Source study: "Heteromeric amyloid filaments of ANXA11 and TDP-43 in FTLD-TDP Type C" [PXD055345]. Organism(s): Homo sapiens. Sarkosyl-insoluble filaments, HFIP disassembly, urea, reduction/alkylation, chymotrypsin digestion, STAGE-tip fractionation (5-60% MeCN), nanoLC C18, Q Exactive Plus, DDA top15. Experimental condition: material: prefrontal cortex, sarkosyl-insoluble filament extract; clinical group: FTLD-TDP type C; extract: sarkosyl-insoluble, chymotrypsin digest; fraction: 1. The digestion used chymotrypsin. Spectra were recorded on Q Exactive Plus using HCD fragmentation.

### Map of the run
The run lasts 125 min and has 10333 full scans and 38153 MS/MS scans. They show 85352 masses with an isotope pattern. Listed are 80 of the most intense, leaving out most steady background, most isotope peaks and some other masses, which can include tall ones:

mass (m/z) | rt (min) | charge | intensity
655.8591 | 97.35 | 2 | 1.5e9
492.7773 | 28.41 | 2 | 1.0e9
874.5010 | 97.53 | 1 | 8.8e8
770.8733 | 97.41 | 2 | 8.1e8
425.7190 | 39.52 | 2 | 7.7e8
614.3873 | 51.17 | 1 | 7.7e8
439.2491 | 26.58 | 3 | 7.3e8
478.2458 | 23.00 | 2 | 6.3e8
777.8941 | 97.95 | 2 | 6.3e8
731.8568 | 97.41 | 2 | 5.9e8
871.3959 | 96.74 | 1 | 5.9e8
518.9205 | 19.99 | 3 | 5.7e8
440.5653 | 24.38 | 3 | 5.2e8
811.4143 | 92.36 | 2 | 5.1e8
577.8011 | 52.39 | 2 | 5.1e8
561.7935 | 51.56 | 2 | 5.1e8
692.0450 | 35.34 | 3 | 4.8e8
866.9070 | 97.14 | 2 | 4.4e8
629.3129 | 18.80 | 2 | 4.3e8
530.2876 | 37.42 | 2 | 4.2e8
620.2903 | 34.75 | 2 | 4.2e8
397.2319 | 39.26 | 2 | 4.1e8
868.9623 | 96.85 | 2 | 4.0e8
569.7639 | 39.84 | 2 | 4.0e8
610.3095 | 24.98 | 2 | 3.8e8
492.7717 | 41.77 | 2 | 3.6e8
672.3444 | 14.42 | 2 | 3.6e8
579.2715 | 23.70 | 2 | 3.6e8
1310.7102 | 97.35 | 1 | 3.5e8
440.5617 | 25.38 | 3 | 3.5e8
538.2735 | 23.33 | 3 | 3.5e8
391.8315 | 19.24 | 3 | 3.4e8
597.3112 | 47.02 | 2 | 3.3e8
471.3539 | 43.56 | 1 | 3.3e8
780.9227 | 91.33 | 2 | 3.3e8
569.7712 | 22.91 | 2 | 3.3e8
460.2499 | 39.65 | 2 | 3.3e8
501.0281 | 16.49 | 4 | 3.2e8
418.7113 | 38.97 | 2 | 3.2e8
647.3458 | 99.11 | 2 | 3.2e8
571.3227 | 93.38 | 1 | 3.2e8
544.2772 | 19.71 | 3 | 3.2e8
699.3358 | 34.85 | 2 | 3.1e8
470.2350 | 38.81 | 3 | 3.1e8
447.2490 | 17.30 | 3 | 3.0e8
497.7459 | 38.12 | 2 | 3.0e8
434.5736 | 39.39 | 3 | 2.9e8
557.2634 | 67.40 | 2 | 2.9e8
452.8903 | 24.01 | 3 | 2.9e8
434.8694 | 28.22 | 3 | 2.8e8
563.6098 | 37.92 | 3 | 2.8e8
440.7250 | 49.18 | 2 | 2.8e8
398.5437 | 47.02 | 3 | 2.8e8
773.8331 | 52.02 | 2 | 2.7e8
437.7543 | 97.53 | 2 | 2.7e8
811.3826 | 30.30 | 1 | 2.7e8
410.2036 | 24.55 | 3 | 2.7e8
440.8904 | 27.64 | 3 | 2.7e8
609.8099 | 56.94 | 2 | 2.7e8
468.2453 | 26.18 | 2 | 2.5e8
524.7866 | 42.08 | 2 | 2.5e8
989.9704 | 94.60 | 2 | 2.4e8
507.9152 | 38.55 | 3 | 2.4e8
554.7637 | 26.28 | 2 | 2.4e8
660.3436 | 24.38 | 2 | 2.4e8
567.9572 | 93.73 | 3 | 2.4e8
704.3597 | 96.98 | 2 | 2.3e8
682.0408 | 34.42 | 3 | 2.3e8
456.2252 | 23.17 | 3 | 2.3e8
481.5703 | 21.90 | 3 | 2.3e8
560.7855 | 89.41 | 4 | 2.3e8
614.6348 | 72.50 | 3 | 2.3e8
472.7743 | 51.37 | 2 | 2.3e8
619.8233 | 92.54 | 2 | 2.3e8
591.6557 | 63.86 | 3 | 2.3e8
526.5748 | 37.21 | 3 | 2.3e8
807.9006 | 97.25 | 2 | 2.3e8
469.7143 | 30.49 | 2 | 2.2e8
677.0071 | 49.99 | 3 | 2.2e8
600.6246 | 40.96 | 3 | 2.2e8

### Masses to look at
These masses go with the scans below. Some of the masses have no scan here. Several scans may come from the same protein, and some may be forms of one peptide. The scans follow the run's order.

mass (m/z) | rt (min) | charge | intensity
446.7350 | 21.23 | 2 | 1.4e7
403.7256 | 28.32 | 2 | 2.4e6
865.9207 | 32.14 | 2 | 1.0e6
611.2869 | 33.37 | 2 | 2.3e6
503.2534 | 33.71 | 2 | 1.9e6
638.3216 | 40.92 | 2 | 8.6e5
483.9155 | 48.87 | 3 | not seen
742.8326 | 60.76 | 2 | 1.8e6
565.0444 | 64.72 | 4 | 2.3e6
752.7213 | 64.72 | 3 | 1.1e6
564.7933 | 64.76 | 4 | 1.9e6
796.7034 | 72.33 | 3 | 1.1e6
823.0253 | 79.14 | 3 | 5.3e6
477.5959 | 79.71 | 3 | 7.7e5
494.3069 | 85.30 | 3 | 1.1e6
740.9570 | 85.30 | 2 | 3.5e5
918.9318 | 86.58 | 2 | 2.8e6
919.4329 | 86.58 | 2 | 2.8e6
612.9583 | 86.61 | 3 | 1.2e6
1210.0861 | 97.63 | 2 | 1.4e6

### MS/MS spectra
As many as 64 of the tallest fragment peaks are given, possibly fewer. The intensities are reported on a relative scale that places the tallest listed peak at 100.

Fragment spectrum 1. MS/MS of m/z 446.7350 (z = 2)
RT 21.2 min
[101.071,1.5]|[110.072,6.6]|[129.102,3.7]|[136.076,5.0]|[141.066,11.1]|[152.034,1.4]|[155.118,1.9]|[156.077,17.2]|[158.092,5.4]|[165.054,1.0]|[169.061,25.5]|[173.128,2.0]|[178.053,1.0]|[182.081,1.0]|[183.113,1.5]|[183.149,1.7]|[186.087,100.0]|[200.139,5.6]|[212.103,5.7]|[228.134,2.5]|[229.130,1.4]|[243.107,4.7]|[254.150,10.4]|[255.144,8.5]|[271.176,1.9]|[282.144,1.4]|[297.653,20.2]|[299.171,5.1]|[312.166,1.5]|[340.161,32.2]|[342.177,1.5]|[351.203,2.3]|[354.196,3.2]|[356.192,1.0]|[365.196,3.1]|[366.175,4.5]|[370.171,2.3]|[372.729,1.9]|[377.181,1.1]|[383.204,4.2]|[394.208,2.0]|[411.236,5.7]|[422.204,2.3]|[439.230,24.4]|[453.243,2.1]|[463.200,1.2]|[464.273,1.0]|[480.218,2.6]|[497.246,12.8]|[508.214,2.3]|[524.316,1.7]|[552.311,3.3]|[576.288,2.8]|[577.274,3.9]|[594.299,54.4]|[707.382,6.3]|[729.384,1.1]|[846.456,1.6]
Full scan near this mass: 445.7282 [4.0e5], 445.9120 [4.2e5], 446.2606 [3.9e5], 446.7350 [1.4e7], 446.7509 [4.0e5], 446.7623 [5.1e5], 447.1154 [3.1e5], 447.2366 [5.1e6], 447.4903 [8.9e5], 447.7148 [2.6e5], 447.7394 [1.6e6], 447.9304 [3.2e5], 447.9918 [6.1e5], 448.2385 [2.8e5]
Peak annotations: {"y1": 156.077, "y2": 255.144, "y3": 383.204, "y4": 497.246, "y5": 594.299, "y5 2+": 297.653, "y6": 707.382, "y6 2+": 354.196, "b2": 186.087, "b3": 299.171, "y3-NH3": 366.175, "y4-NH3": 480.218, "y5-NH3": 577.274, "b2-NH3": 169.061, "b3-NH3": 282.144, "a2": 158.092, "a3": 271.176, "internal-NL-CO": 200.139, "internal-PN": 212.103, "internal-NL": 228.134, "internal-NQ": 243.107, "internal-PNQ": 340.161, "internal-NQV": 342.177, "internal-NLPN": 439.230, "internal-LPNQ": 453.243, "imm Q": 101.071, "imm H": 110.072}
Sequence: ANLPNQVH
Match confidence: 99%

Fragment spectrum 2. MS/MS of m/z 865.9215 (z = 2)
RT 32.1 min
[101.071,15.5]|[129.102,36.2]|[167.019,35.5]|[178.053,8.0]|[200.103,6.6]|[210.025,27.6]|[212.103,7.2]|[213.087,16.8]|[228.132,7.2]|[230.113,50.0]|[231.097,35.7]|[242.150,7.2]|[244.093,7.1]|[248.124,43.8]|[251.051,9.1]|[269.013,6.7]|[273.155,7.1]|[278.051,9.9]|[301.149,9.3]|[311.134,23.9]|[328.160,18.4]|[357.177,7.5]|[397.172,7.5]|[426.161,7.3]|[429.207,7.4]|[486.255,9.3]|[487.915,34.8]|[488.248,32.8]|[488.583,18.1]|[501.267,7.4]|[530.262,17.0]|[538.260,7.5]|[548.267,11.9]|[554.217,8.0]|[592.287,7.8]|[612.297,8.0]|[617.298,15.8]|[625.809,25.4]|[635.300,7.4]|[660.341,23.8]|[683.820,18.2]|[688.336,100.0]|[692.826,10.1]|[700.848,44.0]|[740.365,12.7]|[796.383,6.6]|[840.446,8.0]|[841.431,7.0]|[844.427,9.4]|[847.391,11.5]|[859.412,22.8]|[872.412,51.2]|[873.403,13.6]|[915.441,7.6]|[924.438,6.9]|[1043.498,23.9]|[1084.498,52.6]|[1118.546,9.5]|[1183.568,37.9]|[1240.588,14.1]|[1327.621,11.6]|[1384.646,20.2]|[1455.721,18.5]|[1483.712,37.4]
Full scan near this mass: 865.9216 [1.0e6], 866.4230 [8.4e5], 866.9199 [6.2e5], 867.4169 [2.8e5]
Peak annotations: {"y2": 248.124, "y6": 548.267, "y9": 859.412, "y11": 1043.498, "b5": 530.262, "b6": 617.298, "b7": 688.336, "b9": 872.412, "b11": 1084.498, "b12": 1183.568, "b12 2+": 592.287, "b13": 1240.588, "b14": 1327.621, "b15": 1384.646, "b15 2+": 692.826, "b16": 1483.712, "y2-H2O": 230.113, "y2-NH3": 231.097, "b15-H2O 2+": 683.820, "a7": 660.341, "a9": 844.427, "a16": 1455.721, "internal-PD": 213.087, "internal-VQ": 228.132, "internal-VGSG": 301.149, "internal-PSPD": 397.172, "imm Q": 101.071}
Sequence: RASSQSAPSPDVGSGVQT
Match confidence: 99%

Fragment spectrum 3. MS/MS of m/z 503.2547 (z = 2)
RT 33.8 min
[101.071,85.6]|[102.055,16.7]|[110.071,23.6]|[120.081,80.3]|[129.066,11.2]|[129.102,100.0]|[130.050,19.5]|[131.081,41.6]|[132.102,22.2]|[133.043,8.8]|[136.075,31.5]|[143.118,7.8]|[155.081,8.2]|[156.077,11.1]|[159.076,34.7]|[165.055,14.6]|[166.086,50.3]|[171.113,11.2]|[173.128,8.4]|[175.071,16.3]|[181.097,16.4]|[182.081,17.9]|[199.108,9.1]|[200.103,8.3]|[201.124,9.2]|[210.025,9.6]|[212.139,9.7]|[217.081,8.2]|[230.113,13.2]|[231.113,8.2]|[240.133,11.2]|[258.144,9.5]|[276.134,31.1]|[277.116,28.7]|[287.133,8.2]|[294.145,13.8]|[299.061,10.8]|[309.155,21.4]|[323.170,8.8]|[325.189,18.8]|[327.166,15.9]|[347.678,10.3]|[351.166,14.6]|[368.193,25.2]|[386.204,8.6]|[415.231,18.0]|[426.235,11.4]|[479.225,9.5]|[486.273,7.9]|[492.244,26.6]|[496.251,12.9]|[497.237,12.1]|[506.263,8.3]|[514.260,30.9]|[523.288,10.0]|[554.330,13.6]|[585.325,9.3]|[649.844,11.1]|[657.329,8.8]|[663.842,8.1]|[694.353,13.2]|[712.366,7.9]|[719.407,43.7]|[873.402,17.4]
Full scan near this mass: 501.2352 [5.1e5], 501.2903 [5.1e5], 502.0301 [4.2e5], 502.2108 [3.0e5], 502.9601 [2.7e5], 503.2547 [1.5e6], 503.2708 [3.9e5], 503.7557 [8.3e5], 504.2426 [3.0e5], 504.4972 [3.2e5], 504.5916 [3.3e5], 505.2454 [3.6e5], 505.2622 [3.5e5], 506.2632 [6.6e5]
Peak annotations: {"y1": 166.086, "y2": 294.145, "y4": 492.244, "b1": 130.050, "b2": 258.144, "b3": 386.204, "b4": 514.260, "b6": 712.366, "y2-H2O": 276.134, "y2-NH3": 277.116, "b2-H2O": 240.133, "b3-H2O": 368.193, "b4-H2O": 496.251, "b4-NH3": 497.237, "b6-H2O": 694.353, "b6-H2O 2+": 347.678, "a1": 102.055, "internal-QPT-H2O": 309.155, "internal-QPT": 327.166, "imm Q": 101.071, "imm F": 120.081}
Sequence: (+42.01)-SKQQPTQF
Match confidence: 99%

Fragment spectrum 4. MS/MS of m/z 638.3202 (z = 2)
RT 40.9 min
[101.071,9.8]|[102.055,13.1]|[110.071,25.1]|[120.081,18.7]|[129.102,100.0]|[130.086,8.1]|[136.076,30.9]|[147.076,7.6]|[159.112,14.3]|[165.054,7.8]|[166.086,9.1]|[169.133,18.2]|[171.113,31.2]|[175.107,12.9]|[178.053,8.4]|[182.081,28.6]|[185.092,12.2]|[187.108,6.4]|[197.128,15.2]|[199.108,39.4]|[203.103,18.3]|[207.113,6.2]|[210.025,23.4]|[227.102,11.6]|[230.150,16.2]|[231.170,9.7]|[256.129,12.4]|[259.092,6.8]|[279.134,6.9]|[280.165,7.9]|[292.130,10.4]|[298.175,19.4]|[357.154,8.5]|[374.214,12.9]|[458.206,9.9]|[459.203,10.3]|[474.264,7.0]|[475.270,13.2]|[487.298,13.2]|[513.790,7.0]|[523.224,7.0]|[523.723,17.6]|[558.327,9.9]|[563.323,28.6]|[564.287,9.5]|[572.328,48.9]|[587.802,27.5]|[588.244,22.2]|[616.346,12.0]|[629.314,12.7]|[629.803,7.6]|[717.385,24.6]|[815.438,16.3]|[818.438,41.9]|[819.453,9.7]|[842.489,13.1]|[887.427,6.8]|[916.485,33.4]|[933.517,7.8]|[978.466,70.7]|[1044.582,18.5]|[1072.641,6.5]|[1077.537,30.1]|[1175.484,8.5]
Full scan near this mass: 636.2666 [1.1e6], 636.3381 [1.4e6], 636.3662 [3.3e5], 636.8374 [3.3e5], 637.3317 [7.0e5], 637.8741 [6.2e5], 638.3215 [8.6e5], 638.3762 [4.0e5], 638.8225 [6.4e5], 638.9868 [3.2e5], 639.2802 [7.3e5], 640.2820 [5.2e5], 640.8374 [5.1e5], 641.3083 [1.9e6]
Peak annotations: {"y4": 374.214, "y5": 487.298, "y6": 616.346, "y7": 717.385, "y8": 818.438, "y9": 978.466, "y10": 1077.537, "y11 2+": 587.802, "b2": 199.108, "b3": 298.175, "b4": 458.206, "b3-H2O": 280.165, "a2": 171.113, "precursor-H2O 2+": 629.314, "precursor-NH3 2+": 629.803, "imm E": 102.055}
Sequence: TPVC(+57.02)TTELGRAA
Match confidence: 99%

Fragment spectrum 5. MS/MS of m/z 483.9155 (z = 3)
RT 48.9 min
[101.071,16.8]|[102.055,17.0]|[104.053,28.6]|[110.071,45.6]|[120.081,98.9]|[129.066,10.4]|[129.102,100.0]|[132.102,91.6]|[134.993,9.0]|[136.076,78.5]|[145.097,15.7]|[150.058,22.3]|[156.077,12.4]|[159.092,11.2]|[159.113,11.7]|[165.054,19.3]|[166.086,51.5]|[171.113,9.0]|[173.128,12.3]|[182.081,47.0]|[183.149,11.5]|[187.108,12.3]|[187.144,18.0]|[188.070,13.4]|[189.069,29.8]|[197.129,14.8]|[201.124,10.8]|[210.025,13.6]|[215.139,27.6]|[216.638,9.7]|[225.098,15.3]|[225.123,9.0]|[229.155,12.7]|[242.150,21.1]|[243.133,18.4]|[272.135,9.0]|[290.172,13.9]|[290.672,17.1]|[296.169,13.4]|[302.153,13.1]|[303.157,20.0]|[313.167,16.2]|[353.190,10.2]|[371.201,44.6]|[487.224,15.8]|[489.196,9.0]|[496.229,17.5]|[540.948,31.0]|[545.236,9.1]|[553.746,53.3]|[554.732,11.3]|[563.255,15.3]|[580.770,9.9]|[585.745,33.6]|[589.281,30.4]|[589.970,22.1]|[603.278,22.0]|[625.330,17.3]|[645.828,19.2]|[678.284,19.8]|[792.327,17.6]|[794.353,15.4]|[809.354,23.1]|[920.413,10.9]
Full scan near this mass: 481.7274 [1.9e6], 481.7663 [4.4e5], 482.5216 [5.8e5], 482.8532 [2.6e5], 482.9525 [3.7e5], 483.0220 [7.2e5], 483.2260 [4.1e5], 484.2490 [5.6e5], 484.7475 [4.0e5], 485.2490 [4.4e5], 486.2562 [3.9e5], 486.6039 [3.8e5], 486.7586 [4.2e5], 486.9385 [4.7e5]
Peak annotations: {"y1": 132.102, "b2": 272.135, "b4": 563.255, "b5": 678.284, "b6": 792.327, "b7": 920.413, "b8 2+": 496.229, "b9 2+": 553.746, "b10 2+": 603.278, "b8-H2O 2+": 487.224, "b9-NH3 2+": 545.236, "imm Q": 101.071, "imm Y": 136.076}
Sequence: RDYQDNKADVIL
Match confidence: 99%

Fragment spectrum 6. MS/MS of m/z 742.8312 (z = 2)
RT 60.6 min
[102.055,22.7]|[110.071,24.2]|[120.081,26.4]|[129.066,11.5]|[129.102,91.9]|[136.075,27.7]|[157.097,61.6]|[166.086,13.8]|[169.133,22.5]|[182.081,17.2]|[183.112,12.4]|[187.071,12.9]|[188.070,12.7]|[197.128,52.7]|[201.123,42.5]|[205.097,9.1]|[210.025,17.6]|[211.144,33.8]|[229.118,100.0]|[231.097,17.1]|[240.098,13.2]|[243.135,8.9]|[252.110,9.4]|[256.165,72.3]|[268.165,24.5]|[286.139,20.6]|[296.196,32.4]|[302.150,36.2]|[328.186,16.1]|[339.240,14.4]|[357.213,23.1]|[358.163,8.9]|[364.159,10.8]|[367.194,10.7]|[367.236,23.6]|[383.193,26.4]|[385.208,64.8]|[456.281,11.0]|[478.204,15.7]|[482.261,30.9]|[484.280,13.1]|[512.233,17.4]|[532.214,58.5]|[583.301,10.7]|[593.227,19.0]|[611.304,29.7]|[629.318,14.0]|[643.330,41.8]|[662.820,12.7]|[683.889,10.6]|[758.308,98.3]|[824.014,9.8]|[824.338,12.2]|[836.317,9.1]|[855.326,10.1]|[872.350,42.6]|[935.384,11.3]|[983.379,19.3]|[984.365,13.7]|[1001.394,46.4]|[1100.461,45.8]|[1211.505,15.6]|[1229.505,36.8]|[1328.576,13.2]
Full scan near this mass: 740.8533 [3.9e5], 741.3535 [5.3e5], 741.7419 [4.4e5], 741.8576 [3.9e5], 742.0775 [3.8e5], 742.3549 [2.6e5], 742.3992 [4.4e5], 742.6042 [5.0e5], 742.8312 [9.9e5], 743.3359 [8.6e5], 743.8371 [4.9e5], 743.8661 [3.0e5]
Peak annotations: {"y1": 166.086, "y4": 532.214, "y6": 758.308, "y7": 872.350, "y8": 1001.394, "y9": 1100.461, "y10": 1229.505, "y11": 1328.576, "b2": 157.097, "b3": 256.165, "b4": 385.208, "b5": 484.280, "y7-NH3": 855.326, "y8-H2O": 983.379, "y8-NH3": 984.365, "y10-H2O": 1211.505, "b4-H2O": 367.194, "a2": 129.102, "a4": 357.213, "a5": 456.281, "internal-VE-CO": 201.123, "internal-VE": 229.118, "internal-HN": 252.110, "internal-VVE": 328.186, "internal-EVE": 358.163, "internal-PEH": 364.159, "internal-NPEH": 478.204, "internal-PEHND": 593.227, "imm E": 102.055, "imm H": 110.071, "imm F": 120.081}
Sequence: GVVEVENPEHNDF
Match confidence: 90%

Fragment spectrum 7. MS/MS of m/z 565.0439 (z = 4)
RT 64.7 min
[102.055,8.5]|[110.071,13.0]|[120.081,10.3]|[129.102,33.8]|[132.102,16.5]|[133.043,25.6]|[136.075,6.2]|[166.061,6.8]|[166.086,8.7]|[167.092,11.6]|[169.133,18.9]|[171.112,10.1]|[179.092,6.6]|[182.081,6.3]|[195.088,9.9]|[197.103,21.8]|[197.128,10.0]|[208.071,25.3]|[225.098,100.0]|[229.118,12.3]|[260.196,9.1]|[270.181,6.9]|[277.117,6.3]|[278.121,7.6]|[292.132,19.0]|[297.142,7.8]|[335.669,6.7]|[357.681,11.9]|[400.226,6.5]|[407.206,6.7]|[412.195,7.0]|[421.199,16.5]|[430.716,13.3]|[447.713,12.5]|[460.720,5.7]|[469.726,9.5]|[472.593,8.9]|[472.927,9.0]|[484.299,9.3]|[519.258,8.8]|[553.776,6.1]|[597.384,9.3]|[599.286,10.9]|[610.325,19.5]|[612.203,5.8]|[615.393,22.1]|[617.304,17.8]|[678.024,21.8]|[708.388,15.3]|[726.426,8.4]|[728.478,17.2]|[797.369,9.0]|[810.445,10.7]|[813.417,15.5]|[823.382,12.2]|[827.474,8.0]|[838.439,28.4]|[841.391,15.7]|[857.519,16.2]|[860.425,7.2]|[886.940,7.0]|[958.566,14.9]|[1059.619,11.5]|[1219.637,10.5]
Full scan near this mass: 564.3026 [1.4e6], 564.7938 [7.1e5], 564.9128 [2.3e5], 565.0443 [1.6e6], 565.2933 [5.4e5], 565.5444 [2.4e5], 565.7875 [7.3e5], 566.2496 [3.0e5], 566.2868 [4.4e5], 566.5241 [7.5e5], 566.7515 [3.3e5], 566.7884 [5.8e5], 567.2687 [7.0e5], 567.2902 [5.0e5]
Peak annotations: {"y1": 132.102, "y2": 260.196, "y6": 615.393, "y7": 728.478, "y8": 857.519, "y9": 958.566, "y10": 1059.619, "y11": 1219.637, "y11 2+": 610.325, "y13 2+": 708.388, "y13 3+": 472.593, "y18 3+": 678.024, "b2": 225.098, "b5 2+": 297.142, "b7": 841.391, "b7 2+": 421.199, "b8 2+": 469.726, "b9 2+": 519.258, "b7-H2O": 823.382, "b7-H2O 2+": 412.195, "b8-H2O 2+": 460.720, "a2": 197.103, "internal-PV-CO": 169.133, "internal-LG": 171.112, "internal-PV": 197.128, "internal-PRDFT": 617.304, "imm E": 102.055, "imm H": 110.071, "imm F": 120.081, "imm C(cam)": 133.043, "y13 3+ 13C": 472.927}
Sequence: SHPRDFTPVC(+57.02)TTELGRAAKL via the M+1 peak
Match confidence: 99%

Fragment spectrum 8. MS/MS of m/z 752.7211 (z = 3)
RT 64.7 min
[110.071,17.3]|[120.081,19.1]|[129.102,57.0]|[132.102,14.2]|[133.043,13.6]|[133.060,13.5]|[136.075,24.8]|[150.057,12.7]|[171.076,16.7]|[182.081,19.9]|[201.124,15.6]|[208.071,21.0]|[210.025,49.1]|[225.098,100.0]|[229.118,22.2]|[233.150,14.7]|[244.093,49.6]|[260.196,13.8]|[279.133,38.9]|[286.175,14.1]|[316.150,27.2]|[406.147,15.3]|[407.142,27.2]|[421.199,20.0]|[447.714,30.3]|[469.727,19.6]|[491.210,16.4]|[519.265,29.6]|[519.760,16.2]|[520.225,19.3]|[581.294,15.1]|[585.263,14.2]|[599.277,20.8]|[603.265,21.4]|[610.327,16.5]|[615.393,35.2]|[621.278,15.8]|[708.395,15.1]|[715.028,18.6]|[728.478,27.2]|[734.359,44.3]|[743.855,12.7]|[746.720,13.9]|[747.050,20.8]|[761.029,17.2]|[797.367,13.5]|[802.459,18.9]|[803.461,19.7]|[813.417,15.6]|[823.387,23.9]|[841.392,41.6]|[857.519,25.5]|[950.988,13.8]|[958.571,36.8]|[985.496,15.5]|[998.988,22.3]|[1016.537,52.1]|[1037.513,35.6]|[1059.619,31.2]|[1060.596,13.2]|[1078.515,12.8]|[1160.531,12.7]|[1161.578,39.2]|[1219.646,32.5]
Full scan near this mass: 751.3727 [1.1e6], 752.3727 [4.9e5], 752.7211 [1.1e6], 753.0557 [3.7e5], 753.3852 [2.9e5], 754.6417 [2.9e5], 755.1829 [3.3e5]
Peak annotations: {"y1": 132.102, "y2": 260.196, "y6": 615.393, "y7": 728.478, "y8": 857.519, "y9": 958.571, "y10": 1059.619, "y11": 1219.646, "y11 2+": 610.327, "y13 2+": 708.395, "y18 2+": 1016.537, "b2": 225.098, "b7": 841.392, "b7 2+": 421.199, "b8 2+": 469.727, "b9": 1037.513, "b9 2+": 519.265, "b10 2+": 599.277, "b18 2+": 998.988, "b7-H2O": 823.387, "precursor-H2O 3+": 746.720, "precursor-NH3 3+": 747.050, "imm H": 110.071, "imm F": 120.081, "imm C(cam)": 133.043}
Sequence: SHPRDFTPVC(+57.02)TTELGRAAKL
Match confidence: 99%

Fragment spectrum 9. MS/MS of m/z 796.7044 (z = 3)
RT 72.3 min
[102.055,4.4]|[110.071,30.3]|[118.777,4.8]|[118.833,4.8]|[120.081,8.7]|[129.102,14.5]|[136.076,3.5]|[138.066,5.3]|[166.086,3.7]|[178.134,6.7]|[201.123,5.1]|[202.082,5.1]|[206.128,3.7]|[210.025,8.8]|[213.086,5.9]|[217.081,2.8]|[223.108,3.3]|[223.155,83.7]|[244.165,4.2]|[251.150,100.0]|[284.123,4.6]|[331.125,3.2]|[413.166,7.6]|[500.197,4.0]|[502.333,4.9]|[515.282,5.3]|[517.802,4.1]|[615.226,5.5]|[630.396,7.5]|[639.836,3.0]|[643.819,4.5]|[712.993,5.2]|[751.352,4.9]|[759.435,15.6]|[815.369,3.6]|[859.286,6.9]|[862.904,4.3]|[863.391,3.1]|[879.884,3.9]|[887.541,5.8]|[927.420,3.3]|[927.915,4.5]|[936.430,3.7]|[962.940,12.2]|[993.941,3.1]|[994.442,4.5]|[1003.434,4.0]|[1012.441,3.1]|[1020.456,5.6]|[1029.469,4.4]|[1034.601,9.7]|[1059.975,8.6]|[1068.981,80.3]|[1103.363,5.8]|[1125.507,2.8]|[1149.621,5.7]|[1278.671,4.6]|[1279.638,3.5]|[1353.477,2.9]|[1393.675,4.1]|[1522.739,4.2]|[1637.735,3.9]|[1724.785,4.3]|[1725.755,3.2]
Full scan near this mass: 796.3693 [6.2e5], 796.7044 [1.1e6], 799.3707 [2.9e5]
Peak annotations: {"y4": 502.333, "y5": 630.396, "y6": 759.435, "y7": 887.541, "y8": 1034.601, "y8 2+": 517.802, "y9": 1149.621, "y10": 1278.671, "y10 2+": 639.836, "y11": 1393.675, "y12": 1522.739, "y13": 1637.735, "y14": 1724.785, "y14 2+": 862.904, "y15 2+": 927.420, "y16 2+": 962.940, "y17 2+": 1020.456, "y18 2+": 1068.981, "y18 3+": 712.993, "y19 2+": 1125.507, "b2": 251.150, "y18-H2O 2+": 1059.975, "a2": 223.155, "internal-PD": 213.086, "internal-ES": 217.081, "internal-PDA": 284.123, "internal-PDAE": 413.166, "internal-PDAES": 500.197, "internal-PDAESD": 615.226, "imm E": 102.055, "imm H": 110.071, "imm F": 120.081, "y15 2+ 13C": 927.915}
Sequence: HLPDAESDEDEDFKEQTRLL via the M+1 peak
Match confidence: 99%

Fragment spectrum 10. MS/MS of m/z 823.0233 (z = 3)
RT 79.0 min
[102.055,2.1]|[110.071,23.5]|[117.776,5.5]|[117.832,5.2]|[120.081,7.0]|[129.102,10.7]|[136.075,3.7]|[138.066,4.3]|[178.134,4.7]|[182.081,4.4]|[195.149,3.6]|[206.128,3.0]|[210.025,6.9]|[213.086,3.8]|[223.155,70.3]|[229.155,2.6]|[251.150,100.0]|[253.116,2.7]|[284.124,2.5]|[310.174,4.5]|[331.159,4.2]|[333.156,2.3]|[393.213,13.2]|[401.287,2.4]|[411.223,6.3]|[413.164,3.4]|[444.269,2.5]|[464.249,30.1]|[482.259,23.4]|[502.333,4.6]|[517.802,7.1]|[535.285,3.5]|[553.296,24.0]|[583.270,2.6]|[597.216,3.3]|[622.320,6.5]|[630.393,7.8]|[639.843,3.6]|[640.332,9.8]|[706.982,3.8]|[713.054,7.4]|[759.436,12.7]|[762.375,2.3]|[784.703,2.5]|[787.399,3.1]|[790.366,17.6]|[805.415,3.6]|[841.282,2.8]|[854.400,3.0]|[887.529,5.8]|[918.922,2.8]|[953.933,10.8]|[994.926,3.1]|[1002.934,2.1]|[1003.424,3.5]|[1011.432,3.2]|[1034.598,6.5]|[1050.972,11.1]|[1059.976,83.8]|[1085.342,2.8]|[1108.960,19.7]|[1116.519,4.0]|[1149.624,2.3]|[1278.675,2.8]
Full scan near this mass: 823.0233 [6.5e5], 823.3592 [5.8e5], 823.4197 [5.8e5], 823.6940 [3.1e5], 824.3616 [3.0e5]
Peak annotations: {"y3": 401.287, "y4": 502.333, "y5": 630.393, "y6": 759.436, "y7": 887.529, "y7 2+": 444.269, "y8": 1034.598, "y8 2+": 517.802, "y9": 1149.624, "y10": 1278.675, "y10 2+": 639.843, "y16 2+": 1002.934, "y18 2+": 1108.960, "b2": 251.150, "y16-H3PO4 2+": 953.933, "y18-H3PO4 2+": 1059.976, "y19-H3PO4 2+": 1116.519, "a2": 223.155, "precursor-H3PO4 3+": 790.366, "internal-PD": 213.086, "internal-PDA": 284.124, "internal-PDAE": 413.164, "imm E": 102.055, "imm H": 110.071, "imm F": 120.081}
Sequence: HLPDAES(+79.97)DEDEDFKEQTRLL
Match confidence: 90%

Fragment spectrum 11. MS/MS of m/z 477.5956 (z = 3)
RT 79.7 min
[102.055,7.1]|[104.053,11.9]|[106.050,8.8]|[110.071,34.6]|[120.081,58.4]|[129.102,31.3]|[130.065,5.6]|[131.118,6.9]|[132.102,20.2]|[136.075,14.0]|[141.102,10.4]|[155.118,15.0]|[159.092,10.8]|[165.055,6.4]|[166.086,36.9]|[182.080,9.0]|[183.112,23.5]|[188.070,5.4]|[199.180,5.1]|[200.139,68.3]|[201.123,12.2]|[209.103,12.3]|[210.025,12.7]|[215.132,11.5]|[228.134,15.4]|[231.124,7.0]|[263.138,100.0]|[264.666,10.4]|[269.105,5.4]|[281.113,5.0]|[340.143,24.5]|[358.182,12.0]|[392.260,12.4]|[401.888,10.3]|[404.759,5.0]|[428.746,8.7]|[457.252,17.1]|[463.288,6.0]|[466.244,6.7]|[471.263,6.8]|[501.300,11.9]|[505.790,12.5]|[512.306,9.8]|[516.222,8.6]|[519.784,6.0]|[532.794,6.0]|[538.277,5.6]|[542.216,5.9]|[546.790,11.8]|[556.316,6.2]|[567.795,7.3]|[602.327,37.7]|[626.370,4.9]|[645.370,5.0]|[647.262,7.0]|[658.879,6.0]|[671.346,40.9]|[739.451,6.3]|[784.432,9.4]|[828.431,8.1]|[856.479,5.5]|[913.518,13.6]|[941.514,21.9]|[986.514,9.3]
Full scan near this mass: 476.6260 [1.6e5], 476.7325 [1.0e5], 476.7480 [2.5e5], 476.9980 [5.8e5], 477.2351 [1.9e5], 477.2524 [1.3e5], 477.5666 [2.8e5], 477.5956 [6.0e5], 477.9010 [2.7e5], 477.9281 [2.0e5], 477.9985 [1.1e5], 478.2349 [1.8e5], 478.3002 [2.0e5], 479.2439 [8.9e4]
Peak annotations: {"y1": 166.086, "y2": 263.138, "y8 2+": 501.300, "y10 2+": 602.327, "y10 3+": 401.888, "b2": 228.134, "b8": 941.514, "b8 2+": 471.263, "a2": 200.139, "a8": 913.518, "imm F": 120.081}
Sequence: NLSDNRLKNLPF
Match confidence: 99%

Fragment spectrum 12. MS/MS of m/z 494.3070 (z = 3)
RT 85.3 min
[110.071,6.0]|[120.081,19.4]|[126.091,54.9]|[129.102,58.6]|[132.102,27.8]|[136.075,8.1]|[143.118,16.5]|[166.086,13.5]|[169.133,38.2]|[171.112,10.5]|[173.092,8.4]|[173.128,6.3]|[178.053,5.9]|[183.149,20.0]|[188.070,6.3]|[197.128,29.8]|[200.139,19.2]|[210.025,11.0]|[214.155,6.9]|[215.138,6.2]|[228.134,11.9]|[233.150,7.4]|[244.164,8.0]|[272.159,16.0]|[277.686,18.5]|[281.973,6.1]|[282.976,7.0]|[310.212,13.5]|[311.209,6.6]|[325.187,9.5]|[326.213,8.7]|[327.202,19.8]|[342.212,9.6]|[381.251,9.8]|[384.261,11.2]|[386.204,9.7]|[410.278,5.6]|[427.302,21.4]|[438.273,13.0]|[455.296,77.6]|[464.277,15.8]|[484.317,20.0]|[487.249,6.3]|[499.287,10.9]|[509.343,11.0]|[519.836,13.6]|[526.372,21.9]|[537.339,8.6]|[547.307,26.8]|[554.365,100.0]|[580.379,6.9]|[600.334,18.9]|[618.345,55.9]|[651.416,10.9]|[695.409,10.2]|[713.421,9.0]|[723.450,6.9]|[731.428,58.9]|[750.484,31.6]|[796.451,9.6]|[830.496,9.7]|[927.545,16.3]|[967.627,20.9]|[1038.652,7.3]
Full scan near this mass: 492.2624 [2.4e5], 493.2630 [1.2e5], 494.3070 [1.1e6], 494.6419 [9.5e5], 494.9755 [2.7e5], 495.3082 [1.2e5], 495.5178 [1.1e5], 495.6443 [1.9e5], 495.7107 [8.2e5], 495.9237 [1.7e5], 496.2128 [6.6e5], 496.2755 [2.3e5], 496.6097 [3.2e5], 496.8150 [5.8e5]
Peak annotations: {"y1": 132.102, "y2": 233.150, "y5": 547.307, "y6": 618.345, "y7": 731.428, "y8": 830.496, "y9": 927.545, "y9 2+": 464.277, "b3": 342.212, "b4": 455.296, "b5": 554.365, "b5 2+": 277.686, "b6": 651.416, "b6 2+": 326.213, "b7": 750.484, "y2-H2O": 215.138, "y6-H2O": 600.334, "y7-H2O": 713.421, "b3-NH3": 325.187, "b4-NH3": 438.273, "b5-NH3": 537.339, "a4": 427.302, "a5": 526.372, "internal-VP-CO": 169.133, "internal-VP": 197.128, "internal-AK": 200.139, "internal-NI": 228.134, "internal-IVP": 310.212, "internal-VNI": 327.202, "internal-PVIA": 381.251, "internal-IAKA": 384.261, "internal-AKAD": 386.204, "internal-PVIAK": 509.343, "internal-PVIAKA": 580.379}
Sequence: KVNIVPVIAKADTL
Match confidence: 99%

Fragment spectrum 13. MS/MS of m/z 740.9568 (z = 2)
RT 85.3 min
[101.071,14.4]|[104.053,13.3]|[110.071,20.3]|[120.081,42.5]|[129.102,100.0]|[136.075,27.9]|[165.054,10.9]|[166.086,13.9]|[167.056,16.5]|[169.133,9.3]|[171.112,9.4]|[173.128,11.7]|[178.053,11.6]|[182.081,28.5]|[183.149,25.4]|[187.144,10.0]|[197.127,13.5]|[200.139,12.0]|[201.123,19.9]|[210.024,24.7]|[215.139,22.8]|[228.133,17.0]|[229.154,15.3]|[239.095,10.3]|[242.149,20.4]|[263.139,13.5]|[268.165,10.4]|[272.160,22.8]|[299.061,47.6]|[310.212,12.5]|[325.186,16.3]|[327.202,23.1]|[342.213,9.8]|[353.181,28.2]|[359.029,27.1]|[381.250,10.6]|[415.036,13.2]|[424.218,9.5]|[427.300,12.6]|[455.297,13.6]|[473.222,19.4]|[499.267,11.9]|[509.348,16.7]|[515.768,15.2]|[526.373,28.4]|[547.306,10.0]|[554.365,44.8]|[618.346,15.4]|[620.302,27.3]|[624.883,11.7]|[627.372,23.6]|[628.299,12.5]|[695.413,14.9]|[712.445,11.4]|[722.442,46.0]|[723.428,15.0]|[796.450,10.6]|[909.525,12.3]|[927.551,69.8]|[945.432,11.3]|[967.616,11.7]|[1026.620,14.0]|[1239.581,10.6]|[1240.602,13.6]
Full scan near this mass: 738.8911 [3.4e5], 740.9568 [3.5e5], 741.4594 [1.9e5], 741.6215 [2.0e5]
The same neutral mass as scan 12, in a different charge state and at about the same time. Recurring here: that scan's b3, b4, b5, y5, y6 and y9.
Peak annotations: {"y5": 547.306, "y6": 618.346, "y9": 927.551, "y10": 1026.620, "y12 2+": 627.372, "b3": 342.213, "b4": 455.297, "b5": 554.365, "b12 2+": 624.883, "y2-H2O": 215.139, "y9-H2O": 909.525, "b3-NH3": 325.186, "a4": 427.300, "a5": 526.373, "internal-IVP": 310.212, "internal-VNI": 327.202, "internal-PVIA": 381.250}
Sequence: KVNIVPVIAKADTL
Match confidence: 99%

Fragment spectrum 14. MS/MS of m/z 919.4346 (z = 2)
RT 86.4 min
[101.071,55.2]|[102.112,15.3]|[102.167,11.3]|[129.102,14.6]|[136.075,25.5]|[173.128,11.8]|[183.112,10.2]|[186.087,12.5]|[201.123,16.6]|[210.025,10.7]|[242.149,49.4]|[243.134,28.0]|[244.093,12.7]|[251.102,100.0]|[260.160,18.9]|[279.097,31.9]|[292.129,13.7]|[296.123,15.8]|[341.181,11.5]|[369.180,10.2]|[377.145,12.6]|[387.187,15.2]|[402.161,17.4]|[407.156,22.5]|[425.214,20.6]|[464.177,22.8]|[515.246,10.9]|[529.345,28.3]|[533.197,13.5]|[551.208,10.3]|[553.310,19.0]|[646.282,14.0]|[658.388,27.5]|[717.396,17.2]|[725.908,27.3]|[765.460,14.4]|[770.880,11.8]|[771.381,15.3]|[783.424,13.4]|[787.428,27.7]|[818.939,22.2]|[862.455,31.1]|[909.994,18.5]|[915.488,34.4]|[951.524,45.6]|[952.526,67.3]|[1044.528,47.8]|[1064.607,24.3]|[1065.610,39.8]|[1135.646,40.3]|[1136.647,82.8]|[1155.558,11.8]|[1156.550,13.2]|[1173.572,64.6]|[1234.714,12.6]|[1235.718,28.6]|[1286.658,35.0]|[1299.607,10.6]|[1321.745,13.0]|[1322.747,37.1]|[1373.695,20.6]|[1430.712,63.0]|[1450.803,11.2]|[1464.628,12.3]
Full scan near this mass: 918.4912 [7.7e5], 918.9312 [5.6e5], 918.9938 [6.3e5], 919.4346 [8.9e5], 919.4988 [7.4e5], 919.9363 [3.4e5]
Peak annotations: {"y2": 260.160, "y4": 529.345, "y5": 658.388, "y6": 787.428, "y7": 915.488, "y8": 1044.528, "y9": 1173.572, "y10": 1286.658, "y11": 1373.695, "y12": 1430.712, "b2": 279.097, "b3": 407.156, "b4": 464.177, "b5": 551.208, "b12": 1464.628, "y2-H2O": 242.149, "y2-NH3": 243.134, "y9-H2O": 1155.558, "y9-NH3": 1156.550, "y13-H2O 2+": 770.880, "y13-NH3 2+": 771.381, "b5-H2O": 533.197, "b6-H2O": 646.282, "a2": 251.102, "internal-SL-CO": 173.128, "internal-SL-H2O": 183.112, "internal-QG": 186.087, "internal-SL": 201.123, "internal-YQ": 292.129, "internal-GSLE": 387.187, "imm Q": 101.071, "imm Y": 136.075}
Sequence: DYQGSLEEQEERIQL via the M+1 peak
Match confidence: 99%

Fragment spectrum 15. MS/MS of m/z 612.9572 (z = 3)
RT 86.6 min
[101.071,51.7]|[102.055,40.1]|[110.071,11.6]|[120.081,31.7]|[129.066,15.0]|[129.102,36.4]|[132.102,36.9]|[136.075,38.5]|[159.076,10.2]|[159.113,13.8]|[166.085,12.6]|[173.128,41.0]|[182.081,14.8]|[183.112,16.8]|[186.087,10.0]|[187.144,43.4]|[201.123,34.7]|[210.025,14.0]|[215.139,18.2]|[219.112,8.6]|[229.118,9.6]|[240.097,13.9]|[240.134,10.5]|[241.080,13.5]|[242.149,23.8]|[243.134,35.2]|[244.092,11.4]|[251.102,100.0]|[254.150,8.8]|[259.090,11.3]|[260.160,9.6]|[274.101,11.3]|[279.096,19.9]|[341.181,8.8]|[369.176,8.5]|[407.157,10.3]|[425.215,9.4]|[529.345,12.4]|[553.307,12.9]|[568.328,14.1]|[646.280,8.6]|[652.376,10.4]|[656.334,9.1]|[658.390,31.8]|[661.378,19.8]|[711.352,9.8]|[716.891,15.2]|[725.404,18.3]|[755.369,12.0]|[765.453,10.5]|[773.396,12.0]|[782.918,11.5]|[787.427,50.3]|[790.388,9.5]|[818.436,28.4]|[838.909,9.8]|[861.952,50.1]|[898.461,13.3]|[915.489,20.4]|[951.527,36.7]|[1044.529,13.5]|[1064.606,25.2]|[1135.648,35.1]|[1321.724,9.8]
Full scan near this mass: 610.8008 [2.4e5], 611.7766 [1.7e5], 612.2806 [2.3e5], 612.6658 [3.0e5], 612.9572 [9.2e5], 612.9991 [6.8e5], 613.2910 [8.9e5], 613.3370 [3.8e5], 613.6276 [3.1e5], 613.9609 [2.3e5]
Peak annotations: {"y1": 132.102, "y2": 260.160, "y4": 529.345, "y5": 658.390, "y6": 787.427, "y7": 915.489, "y8": 1044.529, "b2": 279.096, "b3": 407.157, "y2-H2O": 242.149, "y2-NH3": 243.134, "y7-NH3": 898.461, "b6-H2O": 646.280, "a2": 251.102, "imm Q": 101.071, "imm E": 102.055, "imm Y": 136.075}
Sequence: DYQGSLEEQEERIQL
Match confidence: 99%
Another precursor seems to contribute: ISADQSVALGELVKRSY, 3+, precursor 612.67. Ions: y1 182.081, b2 201.123, y3 425.215, y4 553.307, y5 652.376, y8 951.527, y9 1064.606, y10 1135.648

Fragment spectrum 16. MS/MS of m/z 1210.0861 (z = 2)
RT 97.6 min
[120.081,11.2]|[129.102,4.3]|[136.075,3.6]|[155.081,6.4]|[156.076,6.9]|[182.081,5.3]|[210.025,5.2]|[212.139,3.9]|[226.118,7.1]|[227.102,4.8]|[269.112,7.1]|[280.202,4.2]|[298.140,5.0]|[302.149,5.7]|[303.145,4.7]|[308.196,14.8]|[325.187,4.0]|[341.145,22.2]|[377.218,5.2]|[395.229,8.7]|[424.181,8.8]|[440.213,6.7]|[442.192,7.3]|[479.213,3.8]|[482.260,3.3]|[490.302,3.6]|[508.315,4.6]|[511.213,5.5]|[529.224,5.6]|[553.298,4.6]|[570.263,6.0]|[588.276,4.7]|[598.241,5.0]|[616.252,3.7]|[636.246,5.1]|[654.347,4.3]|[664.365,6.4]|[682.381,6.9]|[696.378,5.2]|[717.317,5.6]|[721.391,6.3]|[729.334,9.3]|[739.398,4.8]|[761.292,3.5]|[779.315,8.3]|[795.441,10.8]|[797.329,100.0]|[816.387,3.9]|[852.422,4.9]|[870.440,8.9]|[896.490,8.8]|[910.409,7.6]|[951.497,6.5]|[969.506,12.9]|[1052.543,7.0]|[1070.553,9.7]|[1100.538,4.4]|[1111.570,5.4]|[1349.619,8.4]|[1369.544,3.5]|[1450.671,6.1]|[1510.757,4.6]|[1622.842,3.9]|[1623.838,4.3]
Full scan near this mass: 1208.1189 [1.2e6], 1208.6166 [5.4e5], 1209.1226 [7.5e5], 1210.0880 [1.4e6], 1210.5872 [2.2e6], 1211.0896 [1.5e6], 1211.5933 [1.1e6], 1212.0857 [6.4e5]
Peak annotations: {"y1": 182.081, "y2": 269.112, "y8": 797.329, "y9": 910.409, "y13": 1349.619, "y14": 1450.671, "b5": 482.260, "b7": 682.381, "b8": 739.398, "b9": 870.440, "b10": 969.506, "b11": 1070.553, "b16": 1622.842, "y8-H2O": 779.315, "b7-H2O": 664.365, "b8-H2O": 721.391, "b9-H2O": 852.422, "b10-H2O": 951.497, "b11-H2O": 1052.543, "internal-PG": 155.081, "internal-PGA": 226.118, "internal-PPL": 308.196, "internal-PIN": 325.187, "internal-PGAD": 341.145, "internal-SPPL": 395.229, "internal-PIND": 440.213, "internal-PGADT": 442.192, "internal-PPLSL": 508.315, "internal-PGADTS": 529.224, "internal-PINDL": 553.298, "imm Y": 136.075, "b16 13C": 1623.838}
Sequence: SSPPLSLGMVTPINDLPGADTSSY
Match confidence: 90%

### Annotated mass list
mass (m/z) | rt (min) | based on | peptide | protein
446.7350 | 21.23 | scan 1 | ANLPNQVH | SEPTIN2
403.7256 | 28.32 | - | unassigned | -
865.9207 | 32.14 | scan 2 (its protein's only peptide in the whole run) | RASSQSAPSPDVGSGVQT | PNKD (rests on one peptide)
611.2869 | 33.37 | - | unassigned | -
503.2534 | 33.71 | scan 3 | (+42.01)-SKQQPTQF | SEPTIN2
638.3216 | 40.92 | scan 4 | TPVC(+57.02)TTELGRAA | PRDX6
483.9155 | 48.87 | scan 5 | RDYQDNKADVIL | EIF1AY (or a close relative)
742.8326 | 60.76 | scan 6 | GVVEVENPEHNDF | SEPTIN2
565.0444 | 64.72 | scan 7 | SHPRDFTPVC(+57.02)TTELGRAAKL via the M+1 peak | PRDX6
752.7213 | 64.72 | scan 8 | SHPRDFTPVC(+57.02)TTELGRAAKL | PRDX6
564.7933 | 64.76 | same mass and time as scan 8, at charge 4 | SHPRDFTPVC(+57.02)TTELGRAAKL | PRDX6
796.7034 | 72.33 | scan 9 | HLPDAESDEDEDFKEQTRLL via the M+1 peak | SEPTIN2
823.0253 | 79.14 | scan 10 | HLPDAES(+79.97)DEDEDFKEQTRLL | SEPTIN2
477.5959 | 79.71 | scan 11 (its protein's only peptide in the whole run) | NLSDNRLKNLPF | ERBIN (or a close relative) (rests on one peptide)
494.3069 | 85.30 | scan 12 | KVNIVPVIAKADTL | SEPTIN2
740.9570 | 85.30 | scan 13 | KVNIVPVIAKADTL | SEPTIN2
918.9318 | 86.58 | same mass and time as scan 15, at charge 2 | DYQGSLEEQEERIQL | ADD3
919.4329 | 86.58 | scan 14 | DYQGSLEEQEERIQL via the M+1 peak | ADD3
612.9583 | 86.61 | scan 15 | DYQGSLEEQEERIQL | ADD3
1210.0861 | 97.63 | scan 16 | SSPPLSLGMVTPINDLPGADTSSY | ADD3

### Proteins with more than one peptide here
- Scans 1, 3, 6, 9, 10, 12 and 13: 5 peptides of Septin-2 (SEPTIN2, Q15019). These scans cover residues 2-9, 21-28, 174-187, 212-231 and 261-273 of its 361 residues.
- Scans 4, 7 and 8: 2 peptides of Peroxiredoxin-6 (PRDX6, P30041). These scans cover residues 38-57 of its 224 residues.
- Scans 14, 15 and 16: 2 peptides of Gamma-adducin (ADD3, Q9UEY8). These scans cover residues 107-130 and 264-278 of its 706 residues.